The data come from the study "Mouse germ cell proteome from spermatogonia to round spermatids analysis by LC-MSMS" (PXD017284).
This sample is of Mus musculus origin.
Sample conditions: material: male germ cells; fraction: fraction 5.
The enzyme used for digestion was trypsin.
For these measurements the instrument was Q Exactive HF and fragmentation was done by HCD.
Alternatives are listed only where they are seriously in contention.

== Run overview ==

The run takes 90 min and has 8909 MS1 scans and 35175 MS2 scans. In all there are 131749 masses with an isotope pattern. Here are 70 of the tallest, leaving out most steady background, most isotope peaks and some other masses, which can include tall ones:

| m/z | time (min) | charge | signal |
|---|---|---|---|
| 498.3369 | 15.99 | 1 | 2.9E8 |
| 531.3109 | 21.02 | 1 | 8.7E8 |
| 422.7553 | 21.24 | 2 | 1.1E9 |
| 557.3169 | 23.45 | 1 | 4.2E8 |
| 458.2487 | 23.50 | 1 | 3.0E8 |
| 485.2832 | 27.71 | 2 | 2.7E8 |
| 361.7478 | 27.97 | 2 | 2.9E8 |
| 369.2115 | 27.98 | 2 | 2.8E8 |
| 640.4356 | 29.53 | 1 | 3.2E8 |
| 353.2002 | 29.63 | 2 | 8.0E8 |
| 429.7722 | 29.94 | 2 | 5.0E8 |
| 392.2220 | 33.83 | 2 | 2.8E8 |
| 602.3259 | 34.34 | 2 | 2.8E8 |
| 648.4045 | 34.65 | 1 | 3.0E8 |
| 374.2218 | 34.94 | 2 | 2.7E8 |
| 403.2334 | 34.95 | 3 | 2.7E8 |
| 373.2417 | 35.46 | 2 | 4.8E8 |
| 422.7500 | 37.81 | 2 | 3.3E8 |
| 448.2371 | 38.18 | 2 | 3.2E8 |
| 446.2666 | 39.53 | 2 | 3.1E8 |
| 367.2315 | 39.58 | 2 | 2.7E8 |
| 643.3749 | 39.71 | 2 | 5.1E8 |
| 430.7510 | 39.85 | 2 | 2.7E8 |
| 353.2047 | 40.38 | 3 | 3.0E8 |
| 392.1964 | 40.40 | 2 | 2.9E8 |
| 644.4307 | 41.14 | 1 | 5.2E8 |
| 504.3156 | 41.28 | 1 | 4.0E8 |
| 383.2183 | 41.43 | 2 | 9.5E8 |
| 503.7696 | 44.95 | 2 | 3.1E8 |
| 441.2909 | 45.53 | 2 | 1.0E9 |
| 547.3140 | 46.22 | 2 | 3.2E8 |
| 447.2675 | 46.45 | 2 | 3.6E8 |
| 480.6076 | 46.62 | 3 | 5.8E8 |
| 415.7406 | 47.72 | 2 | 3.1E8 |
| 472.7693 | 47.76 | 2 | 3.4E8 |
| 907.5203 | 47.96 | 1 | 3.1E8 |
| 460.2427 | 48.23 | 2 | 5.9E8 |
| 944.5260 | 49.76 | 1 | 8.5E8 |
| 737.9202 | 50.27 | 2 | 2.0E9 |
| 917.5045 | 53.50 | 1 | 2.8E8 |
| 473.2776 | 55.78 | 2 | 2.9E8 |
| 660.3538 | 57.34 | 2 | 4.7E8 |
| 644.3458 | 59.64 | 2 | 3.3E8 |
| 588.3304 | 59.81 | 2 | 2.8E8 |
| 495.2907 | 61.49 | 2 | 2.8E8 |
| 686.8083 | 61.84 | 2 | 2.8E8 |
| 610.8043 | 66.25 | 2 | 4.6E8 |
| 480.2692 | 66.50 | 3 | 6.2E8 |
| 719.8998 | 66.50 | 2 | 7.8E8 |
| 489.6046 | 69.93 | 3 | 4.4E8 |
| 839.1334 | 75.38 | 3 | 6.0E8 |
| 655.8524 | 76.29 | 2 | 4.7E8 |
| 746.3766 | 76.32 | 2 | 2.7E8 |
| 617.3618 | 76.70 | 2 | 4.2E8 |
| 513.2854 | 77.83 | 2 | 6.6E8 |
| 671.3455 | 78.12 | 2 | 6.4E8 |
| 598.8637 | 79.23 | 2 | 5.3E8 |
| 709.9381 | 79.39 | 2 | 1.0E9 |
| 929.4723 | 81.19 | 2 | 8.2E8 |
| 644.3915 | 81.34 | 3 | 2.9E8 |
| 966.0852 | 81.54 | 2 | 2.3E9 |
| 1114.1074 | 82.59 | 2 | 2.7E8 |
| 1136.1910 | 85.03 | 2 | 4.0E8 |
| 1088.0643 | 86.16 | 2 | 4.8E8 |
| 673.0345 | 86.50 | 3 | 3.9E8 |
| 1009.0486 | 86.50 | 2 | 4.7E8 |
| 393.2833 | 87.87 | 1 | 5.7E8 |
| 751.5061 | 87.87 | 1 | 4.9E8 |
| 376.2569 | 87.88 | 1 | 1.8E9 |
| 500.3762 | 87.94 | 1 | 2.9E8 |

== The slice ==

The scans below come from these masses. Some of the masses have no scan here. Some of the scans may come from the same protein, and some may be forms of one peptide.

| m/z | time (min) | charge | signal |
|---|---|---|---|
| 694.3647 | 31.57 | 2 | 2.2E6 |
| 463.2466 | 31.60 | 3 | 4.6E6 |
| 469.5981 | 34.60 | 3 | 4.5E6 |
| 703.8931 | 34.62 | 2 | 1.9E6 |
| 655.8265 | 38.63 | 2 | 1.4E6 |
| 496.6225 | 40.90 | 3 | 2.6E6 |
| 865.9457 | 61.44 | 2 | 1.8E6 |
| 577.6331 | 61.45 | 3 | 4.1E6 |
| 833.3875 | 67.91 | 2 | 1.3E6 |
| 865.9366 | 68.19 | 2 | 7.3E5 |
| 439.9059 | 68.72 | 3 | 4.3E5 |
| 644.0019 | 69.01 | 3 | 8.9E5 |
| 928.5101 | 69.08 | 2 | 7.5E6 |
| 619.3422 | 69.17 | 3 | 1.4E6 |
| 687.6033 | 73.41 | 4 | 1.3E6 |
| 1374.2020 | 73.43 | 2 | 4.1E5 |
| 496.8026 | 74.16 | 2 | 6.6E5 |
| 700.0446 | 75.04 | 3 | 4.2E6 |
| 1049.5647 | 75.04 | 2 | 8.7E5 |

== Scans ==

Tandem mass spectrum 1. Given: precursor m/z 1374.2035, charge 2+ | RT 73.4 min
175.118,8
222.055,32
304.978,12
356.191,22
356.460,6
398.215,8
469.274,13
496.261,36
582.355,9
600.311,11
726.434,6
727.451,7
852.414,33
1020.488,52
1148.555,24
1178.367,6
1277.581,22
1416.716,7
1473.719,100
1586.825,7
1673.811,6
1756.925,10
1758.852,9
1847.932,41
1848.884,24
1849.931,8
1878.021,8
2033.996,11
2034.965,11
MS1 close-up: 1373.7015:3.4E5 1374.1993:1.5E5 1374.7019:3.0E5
Sequence: ILGGQLMSVSSSLPVEGAPAPQMPHSR at M+1 99%
Fragment annotation:
ion	m/z
y1	175.118
y4	496.261
y7	852.414
y9	1020.488
y11	1148.555
y12	1277.581
y14	1473.719
y15	1586.825
y16	1673.811
y18	1847.932
y20	2033.996
b5	469.274
b6	582.355
int(LGGQ)	356.191

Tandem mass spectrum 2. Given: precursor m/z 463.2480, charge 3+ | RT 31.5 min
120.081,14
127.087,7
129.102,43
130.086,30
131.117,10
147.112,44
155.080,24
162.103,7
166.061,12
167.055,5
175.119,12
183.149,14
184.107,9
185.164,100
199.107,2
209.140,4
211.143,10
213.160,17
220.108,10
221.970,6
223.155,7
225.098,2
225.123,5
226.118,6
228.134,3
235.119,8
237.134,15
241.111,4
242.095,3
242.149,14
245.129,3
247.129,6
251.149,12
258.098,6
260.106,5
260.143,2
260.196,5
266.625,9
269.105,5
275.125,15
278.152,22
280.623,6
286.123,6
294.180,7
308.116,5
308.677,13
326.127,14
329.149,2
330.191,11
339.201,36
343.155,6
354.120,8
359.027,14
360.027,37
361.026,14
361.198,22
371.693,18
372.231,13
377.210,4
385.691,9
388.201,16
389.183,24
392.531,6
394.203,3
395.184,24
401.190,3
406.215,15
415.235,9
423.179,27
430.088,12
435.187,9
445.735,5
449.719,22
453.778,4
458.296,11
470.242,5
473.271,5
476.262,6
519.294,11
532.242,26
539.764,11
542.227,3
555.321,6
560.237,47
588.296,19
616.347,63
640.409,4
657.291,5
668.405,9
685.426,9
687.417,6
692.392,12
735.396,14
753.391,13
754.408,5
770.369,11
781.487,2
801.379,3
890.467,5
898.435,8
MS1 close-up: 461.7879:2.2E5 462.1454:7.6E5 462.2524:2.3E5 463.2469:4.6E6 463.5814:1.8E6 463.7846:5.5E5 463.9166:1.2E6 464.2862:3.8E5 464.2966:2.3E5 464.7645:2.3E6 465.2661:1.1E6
Sequence: VLPGMHHPIQMK 99%
Fragment annotation:
ion	m/z
y1	147.112
y2	278.152
y3	406.215
y4	519.294
y5	616.347
y5(2+)	308.677
y6(2+)	377.210
y7	890.467
y7(2+)	445.735
y9(2+)	539.764
y10(2+)	588.296
y10(3+)	392.531
b2	213.160
y1-18	129.102
y1-17	130.086
y2-18	260.143
y3-18	388.201
y3-17	389.183
a2	185.164
int(PGM)	286.123
int(GMH)	326.127
int(PIQ)	339.201
int(PGMH)	423.179
int(PIQM)	470.242
int(HPIQ)	476.262
int(PGMHH)	560.237
int(PGMHHP)	657.291

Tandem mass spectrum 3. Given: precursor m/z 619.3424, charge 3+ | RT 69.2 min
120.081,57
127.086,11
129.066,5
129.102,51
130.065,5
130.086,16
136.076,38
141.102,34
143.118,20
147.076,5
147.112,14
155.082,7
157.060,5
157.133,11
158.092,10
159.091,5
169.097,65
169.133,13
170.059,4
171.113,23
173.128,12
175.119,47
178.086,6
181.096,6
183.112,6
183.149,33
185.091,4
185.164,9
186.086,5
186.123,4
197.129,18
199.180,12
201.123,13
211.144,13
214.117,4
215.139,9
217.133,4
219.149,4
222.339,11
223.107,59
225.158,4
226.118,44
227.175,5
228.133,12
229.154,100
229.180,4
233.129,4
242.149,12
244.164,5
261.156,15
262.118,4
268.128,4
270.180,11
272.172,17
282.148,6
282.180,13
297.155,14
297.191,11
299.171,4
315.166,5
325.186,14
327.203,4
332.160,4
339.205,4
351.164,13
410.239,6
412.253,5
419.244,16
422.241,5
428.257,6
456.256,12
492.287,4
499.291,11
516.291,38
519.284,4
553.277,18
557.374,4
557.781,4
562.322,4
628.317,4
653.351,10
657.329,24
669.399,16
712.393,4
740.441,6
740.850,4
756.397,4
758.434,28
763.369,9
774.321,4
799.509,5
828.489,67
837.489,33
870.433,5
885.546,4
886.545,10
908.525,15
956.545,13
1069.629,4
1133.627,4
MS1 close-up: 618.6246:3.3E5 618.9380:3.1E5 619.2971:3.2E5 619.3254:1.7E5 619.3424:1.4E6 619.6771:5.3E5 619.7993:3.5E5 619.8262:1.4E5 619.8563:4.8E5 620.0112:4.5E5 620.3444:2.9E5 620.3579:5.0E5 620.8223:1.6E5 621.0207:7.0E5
Sequence: GIPAGVPMPQAPAGLAGPVR 99%
Fragment annotation:
ion	m/z
y1	175.119
y3(2+)	186.123
y4	428.257
y5	499.291
y7	669.399
y8	740.441
y9	837.489
y9(2+)	419.244
y10	908.525
y12	1133.627
b2	171.113
b4	339.205
y1-17	158.092
a2	143.118

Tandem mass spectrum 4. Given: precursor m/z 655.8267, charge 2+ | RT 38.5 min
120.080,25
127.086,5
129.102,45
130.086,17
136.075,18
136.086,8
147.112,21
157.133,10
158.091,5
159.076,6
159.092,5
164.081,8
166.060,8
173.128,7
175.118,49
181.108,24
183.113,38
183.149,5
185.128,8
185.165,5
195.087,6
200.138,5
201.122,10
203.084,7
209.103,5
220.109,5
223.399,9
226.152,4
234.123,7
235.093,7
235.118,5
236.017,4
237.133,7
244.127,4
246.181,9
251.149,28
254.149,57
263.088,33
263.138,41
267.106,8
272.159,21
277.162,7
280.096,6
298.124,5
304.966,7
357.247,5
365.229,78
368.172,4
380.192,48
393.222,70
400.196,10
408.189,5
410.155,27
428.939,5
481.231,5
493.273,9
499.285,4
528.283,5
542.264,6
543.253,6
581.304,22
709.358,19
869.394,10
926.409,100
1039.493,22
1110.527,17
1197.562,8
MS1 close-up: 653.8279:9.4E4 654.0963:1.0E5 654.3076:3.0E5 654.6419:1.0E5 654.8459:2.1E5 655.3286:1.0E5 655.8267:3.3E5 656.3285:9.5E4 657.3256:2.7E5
Sequence: LSALGC(+57.02)QSGYVR 99%
Fragment annotation:
ion	m/z
y1	175.118
y5	581.304
y6	709.358
y7	869.394
y8	926.409
y9	1039.493
y10	1110.527
y11	1197.562
b2	201.122
b3	272.159
y1-17	158.091
b2-18	183.113
b3-18	254.149
a2	173.128
imm. Y	136.075

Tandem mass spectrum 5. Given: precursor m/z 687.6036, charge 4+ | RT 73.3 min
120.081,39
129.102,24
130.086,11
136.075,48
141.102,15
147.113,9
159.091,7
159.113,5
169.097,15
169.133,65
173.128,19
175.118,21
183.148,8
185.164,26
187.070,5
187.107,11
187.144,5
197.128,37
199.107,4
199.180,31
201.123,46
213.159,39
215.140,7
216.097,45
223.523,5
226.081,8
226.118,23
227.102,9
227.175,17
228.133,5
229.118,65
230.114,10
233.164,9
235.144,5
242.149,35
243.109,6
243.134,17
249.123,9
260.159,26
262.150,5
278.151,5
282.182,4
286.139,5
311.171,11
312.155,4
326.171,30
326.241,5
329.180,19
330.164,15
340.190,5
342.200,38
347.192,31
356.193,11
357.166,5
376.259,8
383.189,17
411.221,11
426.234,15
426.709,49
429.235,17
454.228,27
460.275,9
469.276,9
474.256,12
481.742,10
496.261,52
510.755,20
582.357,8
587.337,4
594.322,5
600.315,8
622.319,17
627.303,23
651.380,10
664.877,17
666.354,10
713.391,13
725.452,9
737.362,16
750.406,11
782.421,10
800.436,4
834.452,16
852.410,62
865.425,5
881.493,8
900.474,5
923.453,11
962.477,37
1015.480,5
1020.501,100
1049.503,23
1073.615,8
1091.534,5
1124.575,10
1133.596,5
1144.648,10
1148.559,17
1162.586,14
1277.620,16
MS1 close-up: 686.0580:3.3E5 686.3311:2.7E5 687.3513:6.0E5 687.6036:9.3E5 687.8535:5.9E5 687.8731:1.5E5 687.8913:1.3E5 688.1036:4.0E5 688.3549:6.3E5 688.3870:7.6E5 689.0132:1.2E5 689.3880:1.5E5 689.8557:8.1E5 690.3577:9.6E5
Sequence: ILGGQLMSVSSSLPVEGAPAPQMPHSR at M+1 99%
Fragment annotation:
ion	m/z
y1	175.118
y2	262.150
y4	496.261
y5	627.303
y7	852.410
y7(2+)	426.709
y8	923.453
y9	1020.501
y9(2+)	510.755
y10	1091.534
y11	1148.559
y14(2+)	737.362
b2	227.175
b5	469.276
b6	582.357
b7	713.391
b8	800.436
b8-18	782.421
b9-18	881.493
a2	199.180
int(GAP)	226.118
int(LGG)	228.133
int(GGQ)	243.109
int(VEG)	286.139
int(PVE)	326.171
int(LGGQ)	356.193
int(PVEG)	383.189
int(PVEGA)	454.228

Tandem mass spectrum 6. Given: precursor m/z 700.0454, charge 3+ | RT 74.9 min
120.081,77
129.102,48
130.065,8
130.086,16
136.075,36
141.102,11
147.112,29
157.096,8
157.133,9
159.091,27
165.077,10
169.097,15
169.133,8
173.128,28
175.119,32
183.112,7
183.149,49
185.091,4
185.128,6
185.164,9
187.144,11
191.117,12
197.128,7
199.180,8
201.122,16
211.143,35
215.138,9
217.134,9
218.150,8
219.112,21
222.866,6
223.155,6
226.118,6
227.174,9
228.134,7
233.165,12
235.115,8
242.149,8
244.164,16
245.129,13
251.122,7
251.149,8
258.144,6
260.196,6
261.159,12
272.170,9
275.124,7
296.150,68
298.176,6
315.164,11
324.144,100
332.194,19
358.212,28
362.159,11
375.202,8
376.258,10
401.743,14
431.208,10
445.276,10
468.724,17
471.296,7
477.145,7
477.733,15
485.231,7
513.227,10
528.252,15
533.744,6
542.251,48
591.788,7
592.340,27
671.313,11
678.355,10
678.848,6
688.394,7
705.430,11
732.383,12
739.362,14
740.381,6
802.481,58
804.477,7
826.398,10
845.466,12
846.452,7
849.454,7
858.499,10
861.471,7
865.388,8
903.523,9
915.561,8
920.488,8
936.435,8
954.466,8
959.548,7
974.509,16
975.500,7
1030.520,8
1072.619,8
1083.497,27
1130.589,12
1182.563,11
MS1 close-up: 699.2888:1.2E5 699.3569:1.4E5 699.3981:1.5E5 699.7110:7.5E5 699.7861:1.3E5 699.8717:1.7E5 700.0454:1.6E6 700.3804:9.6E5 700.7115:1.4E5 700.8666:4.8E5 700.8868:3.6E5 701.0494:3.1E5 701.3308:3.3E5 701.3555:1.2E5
Sequence: FAVHHFSQEVLPIFLNAK at M+1 99%
Fragment annotation:
ion	m/z
y1	147.112
y2	218.150
y3	332.194
y4	445.276
y5	592.340
y6	705.430
y7	802.481
y7(2+)	401.743
y8	915.561
b2	219.112
b6	739.362
b7	826.398
b8	954.466
b8(2+)	477.733
b9	1083.497
b9(2+)	542.251
b10	1182.563
b10(2+)	591.788
y1-18	129.102
y1-17	130.086
y2-17	201.122
y3-17	315.164
y6-17	688.394
b8-18	936.435
b8-18(2+)	468.724
b9-17(2+)	533.744
a2	191.117
int(PIF)	358.212
int(FLN)	375.202
int(LPIF)	471.296
imm. F	120.081

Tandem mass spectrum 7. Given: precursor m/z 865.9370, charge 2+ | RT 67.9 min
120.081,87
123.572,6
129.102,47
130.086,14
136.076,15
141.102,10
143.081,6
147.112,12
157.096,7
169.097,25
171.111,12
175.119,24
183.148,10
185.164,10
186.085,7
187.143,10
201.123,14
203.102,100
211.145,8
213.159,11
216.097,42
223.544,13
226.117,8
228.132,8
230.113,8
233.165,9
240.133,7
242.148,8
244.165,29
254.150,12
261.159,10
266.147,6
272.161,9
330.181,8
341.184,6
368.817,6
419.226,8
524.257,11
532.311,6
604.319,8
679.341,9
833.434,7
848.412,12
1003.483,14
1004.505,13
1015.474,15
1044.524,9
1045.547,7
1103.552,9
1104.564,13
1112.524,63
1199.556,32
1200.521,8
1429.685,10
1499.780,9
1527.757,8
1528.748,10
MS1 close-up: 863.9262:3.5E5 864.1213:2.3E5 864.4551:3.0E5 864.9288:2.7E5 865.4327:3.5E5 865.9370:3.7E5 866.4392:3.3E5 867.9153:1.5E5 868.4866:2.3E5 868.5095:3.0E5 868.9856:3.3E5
Sequence: LFSALSPPAQDWSSPK 99%
Fragment annotation:
ion	m/z
y1	147.112
y2	244.165
y5	604.319
y9	1015.474
y10	1112.524
y11	1199.556
b2	261.159
b4	419.226
b5	532.311
y1-18	129.102
y1-17	130.086
b3-18	330.181
a2	233.165
int(SAL-18)	254.150
int(PPA)	266.147
int(SAL)	272.161
imm. F	120.081

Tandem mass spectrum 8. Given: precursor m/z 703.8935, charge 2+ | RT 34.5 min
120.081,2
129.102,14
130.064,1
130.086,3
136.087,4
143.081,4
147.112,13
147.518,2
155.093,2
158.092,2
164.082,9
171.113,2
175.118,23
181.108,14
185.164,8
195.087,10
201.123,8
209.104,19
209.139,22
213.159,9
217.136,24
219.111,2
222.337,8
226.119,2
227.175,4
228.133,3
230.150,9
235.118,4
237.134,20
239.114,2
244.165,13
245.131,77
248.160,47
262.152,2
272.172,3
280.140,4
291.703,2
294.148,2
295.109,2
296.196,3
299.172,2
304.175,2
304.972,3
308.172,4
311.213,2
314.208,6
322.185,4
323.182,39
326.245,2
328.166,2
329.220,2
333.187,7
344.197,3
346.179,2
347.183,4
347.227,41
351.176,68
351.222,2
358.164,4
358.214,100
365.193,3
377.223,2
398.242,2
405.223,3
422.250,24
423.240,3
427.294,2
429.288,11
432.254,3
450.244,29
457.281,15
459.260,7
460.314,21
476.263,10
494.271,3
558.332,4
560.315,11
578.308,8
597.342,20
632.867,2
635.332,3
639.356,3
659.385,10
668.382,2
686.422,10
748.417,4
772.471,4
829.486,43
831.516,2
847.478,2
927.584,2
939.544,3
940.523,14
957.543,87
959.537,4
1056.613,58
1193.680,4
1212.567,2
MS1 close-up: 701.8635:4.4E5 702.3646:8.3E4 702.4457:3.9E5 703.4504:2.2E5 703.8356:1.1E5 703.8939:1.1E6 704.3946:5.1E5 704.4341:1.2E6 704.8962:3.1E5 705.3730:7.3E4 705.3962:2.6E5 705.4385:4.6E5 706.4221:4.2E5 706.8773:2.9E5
Sequence: AAAHVQGLVQVASR 99%
Fragment annotation:
ion	m/z
y1	175.118
y2	262.152
y3	333.187
y4	432.254
y5	560.315
y6	659.385
y7	772.471
y8	829.486
y9	957.543
y10	1056.613
y11	1193.680
y11(2+)	597.342
y12(2+)	632.867
y13(2+)	668.382
b2	143.081
b4	351.176
b5	450.244
b6	578.308
b7	635.332
b8	748.417
b9	847.478
y1-17	158.092
y9-18	939.544
y9-17	940.523
a4	323.182
a5	422.250
int(AAH)	280.140
int(QGL)	299.172
int(AHV)	308.172
int(HVQ)	365.193
int(VQGL)	398.242

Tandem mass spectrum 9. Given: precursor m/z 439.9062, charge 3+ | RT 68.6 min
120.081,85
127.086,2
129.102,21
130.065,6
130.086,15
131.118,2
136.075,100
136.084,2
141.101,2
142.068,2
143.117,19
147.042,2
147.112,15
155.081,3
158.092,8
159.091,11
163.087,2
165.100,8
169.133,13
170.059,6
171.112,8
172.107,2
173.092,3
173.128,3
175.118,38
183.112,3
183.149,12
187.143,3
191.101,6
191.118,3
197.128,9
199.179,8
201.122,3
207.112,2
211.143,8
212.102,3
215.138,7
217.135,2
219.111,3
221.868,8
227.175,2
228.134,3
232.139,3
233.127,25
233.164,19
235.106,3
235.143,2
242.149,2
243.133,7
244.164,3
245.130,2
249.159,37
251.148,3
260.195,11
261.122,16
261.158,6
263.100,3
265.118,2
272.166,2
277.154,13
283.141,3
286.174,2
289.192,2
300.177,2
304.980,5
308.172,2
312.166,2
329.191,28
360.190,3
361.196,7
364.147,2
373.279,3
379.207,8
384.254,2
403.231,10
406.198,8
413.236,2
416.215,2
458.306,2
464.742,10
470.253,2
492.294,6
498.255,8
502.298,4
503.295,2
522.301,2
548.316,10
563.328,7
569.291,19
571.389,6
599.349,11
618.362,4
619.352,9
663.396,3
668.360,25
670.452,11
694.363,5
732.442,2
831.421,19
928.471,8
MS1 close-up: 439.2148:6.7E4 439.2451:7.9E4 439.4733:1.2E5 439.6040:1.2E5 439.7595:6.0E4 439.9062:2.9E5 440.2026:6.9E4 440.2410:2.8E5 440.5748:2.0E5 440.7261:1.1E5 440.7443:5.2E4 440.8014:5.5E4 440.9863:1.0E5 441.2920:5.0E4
Sequence: YLLPYVAHWR 99%
Fragment annotation:
ion	m/z
y1	175.118
y2	361.196
y3	498.255
y4	569.291
y5	668.360
y6	831.421
y6(2+)	416.215
y7	928.471
y7(2+)	464.742
b2	277.154
y1-17	158.092
b8-18(2+)	470.253
a2	249.159
int(VAH)	308.172
int(PYV)	360.190
imm. Y	136.075
imm. W	159.091

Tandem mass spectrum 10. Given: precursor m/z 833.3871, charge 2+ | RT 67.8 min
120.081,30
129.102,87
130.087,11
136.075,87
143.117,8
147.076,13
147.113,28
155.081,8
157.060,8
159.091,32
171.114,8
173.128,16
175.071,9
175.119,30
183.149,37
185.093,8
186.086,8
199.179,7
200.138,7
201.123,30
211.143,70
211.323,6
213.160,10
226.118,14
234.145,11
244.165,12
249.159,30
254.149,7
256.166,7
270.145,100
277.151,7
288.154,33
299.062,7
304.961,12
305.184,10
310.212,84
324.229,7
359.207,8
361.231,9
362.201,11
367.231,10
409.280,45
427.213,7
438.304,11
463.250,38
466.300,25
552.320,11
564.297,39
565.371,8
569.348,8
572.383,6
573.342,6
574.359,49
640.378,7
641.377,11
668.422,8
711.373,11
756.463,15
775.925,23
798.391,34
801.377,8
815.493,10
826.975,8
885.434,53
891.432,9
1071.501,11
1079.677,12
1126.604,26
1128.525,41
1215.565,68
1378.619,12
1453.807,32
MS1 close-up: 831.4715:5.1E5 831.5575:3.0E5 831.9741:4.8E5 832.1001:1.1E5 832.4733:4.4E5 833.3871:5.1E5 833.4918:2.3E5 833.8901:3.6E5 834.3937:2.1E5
Sequence: SSLYSGWSSFTTGASK 99%
Fragment annotation:
ion	m/z
y1	147.113
y2	234.145
y3	305.184
y4	362.201
y5	463.250
y6	564.297
y7	711.373
y8	798.391
y9	885.434
y10	1071.501
y11	1128.525
y12	1215.565
y13	1378.619
b2	175.071
b3	288.154
y1-18	129.102
y1-17	130.087
b2-18	157.060
b3-18	270.145
a2	147.076
int(SL-28)	173.128
int(SL)	201.123
int(LY-28)	249.159
int(LY)	277.151
imm. F	120.081
imm. Y	136.075
imm. W	159.091

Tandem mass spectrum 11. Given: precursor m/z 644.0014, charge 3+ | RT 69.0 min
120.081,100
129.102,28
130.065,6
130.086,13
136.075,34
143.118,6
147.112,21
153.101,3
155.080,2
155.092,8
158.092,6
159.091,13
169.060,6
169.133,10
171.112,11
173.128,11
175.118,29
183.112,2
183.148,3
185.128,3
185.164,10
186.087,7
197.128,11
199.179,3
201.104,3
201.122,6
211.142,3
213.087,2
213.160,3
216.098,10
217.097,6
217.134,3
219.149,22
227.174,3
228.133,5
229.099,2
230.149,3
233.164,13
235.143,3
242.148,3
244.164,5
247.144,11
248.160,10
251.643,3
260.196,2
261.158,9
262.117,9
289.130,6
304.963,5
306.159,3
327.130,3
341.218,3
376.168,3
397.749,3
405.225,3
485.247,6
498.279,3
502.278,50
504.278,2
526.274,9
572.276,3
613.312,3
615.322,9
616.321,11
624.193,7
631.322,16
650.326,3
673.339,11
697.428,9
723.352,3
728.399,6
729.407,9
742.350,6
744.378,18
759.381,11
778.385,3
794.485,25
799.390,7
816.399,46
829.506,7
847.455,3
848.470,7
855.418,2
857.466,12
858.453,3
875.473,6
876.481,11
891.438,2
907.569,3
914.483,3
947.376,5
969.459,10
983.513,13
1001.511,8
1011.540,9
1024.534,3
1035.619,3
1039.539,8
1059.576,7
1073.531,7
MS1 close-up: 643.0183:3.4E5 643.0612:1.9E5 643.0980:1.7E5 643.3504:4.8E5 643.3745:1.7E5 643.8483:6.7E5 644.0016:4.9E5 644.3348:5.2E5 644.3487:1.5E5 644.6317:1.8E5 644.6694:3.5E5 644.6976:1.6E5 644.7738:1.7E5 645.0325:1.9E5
Sequence: FLQHFAIGSIGQEPVMR 99%
Fragment annotation:
ion	m/z
y1	175.118
y2	306.159
y3	405.225
y4	502.278
y4(2+)	251.643
y5	631.322
y6	759.381
y7	816.399
y10	1073.531
b2	261.158
b4	526.274
b5	673.339
b6	744.378
b7	857.466
b8	914.483
b9	1001.511
y1-17	158.092
y2-17	289.130
y4-17	485.247
y5-18	613.312
y6-17	742.350
b9-18	983.513
a2	233.164
a4	498.279
int(IG-28)	143.118
int(PV-28)	169.133
int(IG)	171.112
int(SI-28)	173.128
int(SI-18)	183.112
int(AI)	185.128
int(GQ)	186.087
int(PV)	197.128
int(SI)	201.122
int(LQ)	242.148
imm. F	120.081
Probable second peptide in the scan: FVLVGDHQQLPPLVVNR (3+), giving b2 247.144, y6 697.428, y7 794.485, y8 907.569, y9 1035.619

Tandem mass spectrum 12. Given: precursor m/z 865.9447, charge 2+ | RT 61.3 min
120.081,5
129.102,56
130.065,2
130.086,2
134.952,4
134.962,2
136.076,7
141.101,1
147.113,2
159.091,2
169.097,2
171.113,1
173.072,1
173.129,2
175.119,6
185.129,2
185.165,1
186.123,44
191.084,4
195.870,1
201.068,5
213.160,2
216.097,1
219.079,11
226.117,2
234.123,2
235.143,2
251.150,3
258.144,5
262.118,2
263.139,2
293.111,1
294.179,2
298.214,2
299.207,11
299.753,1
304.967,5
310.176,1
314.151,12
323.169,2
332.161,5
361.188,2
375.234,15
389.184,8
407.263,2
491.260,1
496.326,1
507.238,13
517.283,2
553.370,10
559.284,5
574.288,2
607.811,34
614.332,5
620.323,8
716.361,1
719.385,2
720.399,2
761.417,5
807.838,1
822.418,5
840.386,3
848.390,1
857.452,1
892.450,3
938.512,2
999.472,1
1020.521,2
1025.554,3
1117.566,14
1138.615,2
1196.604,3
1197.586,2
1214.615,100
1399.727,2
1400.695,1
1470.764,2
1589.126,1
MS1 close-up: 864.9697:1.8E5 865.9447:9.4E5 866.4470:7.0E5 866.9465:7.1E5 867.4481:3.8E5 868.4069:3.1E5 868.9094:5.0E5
Sequence: MSLGKPPQMSLADSLR 99%
Fragment annotation:
ion	m/z
y1	175.119
y3	375.234
y7	761.417
y8	892.450
y9	1020.521
y10	1117.566
y10(2+)	559.284
y11	1214.615
y11(2+)	607.811
y13	1399.727
b2	219.079
b3	332.161
b4	389.184
b5	517.283
b6	614.332
y11-18	1196.604
y11-17	1197.586
b2-18	201.068
b3-18	314.151
b8-17	822.418
a2	191.084
a4	361.188
int(LG)	171.113
int(LA)	185.129
int(GK)	186.123
int(PQ)	226.117
int(SLG)	258.144
int(LGK)	299.207
int(PPQ)	323.169

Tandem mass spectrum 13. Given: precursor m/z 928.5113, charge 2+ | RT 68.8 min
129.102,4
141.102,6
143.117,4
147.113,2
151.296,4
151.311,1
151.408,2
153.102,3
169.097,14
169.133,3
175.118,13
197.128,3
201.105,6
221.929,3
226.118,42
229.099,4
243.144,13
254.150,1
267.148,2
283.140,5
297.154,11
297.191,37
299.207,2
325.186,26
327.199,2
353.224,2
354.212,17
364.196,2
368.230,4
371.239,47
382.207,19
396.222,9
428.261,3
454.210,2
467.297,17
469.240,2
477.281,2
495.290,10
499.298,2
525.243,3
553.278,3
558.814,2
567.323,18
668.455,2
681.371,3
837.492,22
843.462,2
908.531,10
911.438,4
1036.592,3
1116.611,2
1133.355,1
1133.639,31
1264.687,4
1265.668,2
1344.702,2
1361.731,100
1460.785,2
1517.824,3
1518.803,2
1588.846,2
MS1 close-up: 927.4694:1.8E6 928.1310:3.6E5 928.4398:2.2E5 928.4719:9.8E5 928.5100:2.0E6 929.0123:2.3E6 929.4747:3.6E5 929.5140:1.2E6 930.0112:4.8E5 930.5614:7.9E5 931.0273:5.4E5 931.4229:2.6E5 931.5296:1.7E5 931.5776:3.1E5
Same neutral mass as scan 3, at another charge and at about the same time. Shared peaks include that scan's y1, y4, y5, y9, y10 and y12.
Sequence: GIPAGVPMPQAPAGLAGPVR 99%
Fragment annotation:
ion	m/z
y1	175.118
y3	371.239
y4	428.261
y5	499.298
y9	837.492
y10	908.531
y11	1036.592
y12	1133.639
y12(2+)	567.323
y13	1264.687
y14	1361.731
y14(2+)	681.371
y15	1460.785
y16	1517.824
y17	1588.846
y18(2+)	843.462
b5	396.222
b6	495.290
y3-17	354.212
y12-17	1116.611
y12-17(2+)	558.814
y14-17	1344.702
b2-18	153.102
b6-18	477.281
a2	143.117
a5	368.230
a6	467.297
int(PA-28)	141.102
int(PA)	169.097
int(VP-28)	169.133
int(VP)	197.128
int(PM-28)	201.105
int(PQ)	226.118
int(PM)	229.099
int(GVP)	254.150
int(PQA)	297.154
int(PAGV)	325.186
int(PMPQ)	454.210
int(PAGVPM)	553.278

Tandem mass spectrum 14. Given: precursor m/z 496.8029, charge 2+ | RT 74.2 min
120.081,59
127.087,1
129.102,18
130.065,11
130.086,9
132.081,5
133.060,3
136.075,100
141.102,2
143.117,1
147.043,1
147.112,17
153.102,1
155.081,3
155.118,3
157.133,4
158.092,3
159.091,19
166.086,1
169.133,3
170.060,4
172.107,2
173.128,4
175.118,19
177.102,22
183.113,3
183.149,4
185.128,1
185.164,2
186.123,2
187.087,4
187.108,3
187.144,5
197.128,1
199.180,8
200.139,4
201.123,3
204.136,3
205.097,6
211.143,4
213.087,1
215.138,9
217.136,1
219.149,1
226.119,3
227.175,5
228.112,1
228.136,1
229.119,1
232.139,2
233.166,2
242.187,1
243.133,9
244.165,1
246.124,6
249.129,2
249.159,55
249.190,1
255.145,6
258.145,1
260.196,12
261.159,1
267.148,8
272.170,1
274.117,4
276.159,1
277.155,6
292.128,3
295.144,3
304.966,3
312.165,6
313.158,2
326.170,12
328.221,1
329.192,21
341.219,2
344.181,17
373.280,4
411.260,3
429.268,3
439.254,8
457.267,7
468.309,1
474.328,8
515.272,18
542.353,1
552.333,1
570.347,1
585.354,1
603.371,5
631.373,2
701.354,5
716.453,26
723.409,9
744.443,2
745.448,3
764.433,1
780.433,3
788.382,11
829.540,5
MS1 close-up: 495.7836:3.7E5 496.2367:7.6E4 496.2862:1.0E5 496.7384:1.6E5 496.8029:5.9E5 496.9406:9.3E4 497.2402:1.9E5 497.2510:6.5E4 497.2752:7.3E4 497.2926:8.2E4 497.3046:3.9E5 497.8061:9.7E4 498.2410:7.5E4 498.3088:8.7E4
Sequence: YILETLLK 99%
Fragment annotation:
ion	m/z
y1	147.112
y2	260.196
y3	373.280
y4	474.328
y5	603.371
y6	716.453
y7	829.540
b2	277.155
y1-18	129.102
y1-17	130.086
y2-18	242.187
y5-18	585.354
a2	249.159
int(LET-18)	326.170
int(TLL)	328.221
int(LET)	344.181
int(ILET)	457.267
imm. Y	136.075

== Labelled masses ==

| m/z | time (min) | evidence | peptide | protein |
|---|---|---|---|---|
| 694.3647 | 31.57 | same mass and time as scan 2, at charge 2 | VLPGMHHPIQMK | Celf1 |
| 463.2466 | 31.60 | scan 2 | VLPGMHHPIQMK | Celf1 |
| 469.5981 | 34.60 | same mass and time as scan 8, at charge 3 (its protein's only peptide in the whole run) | AAAHVQGLVQVASR | Acbd6 (rests on one peptide) |
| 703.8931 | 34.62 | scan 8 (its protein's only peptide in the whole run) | AAAHVQGLVQVASR | Acbd6 (rests on one peptide) |
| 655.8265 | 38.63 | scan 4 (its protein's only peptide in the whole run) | LSALGC(+57.02)QSGYVR | Kptn (rests on one peptide) |
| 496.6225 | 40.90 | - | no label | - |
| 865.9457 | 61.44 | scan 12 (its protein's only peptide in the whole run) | MSLGKPPQMSLADSLR | Bclaf3 (rests on one peptide) |
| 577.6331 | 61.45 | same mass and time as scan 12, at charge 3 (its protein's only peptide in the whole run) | MSLGKPPQMSLADSLR | Bclaf3 (rests on one peptide) |
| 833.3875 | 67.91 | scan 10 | SSLYSGWSSFTTGASK | Arfgap1 |
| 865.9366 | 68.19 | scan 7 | LFSALSPPAQDWSSPK | Dnaaf9 |
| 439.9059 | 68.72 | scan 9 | YLLPYVAHWR | Dnaaf9 |
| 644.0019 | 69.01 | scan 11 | FLQHFAIGSIGQEPVMR | Dnaaf9 |
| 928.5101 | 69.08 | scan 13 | GIPAGVPMPQAPAGLAGPVR | Snrpb |
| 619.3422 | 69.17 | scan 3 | GIPAGVPMPQAPAGLAGPVR | Snrpb |
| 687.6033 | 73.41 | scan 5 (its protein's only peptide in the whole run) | ILGGQLMSVSSSLPVEGAPAPQMPHSR at M+1 | Eri1 (rests on one peptide) |
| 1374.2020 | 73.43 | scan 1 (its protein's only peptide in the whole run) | ILGGQLMSVSSSLPVEGAPAPQMPHSR at M+1 | Eri1 (rests on one peptide) |
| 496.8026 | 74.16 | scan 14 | YILETLLK | Dars2 |
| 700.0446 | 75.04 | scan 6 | FAVHHFSQEVLPIFLNAK at M+1 | Dars2 |
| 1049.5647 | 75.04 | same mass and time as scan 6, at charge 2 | FAVHHFSQEVLPIFLNAK at M+1 | Dars2 |

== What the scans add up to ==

- Scans 6 and 14: 2 peptides of Aspartate--tRNA ligase, mitochondrial (Dars2, Q8BIP0). These scans cover residues 389-406 and 550-557 of its 653 residues.
- Scans 7, 9 and 11: 3 peptides of Dynein axonemal assembly factor 9 (Dnaaf9, Q7TT23). These scans cover residues 116-125, 682-697 and 709-725 of its 1179 residues.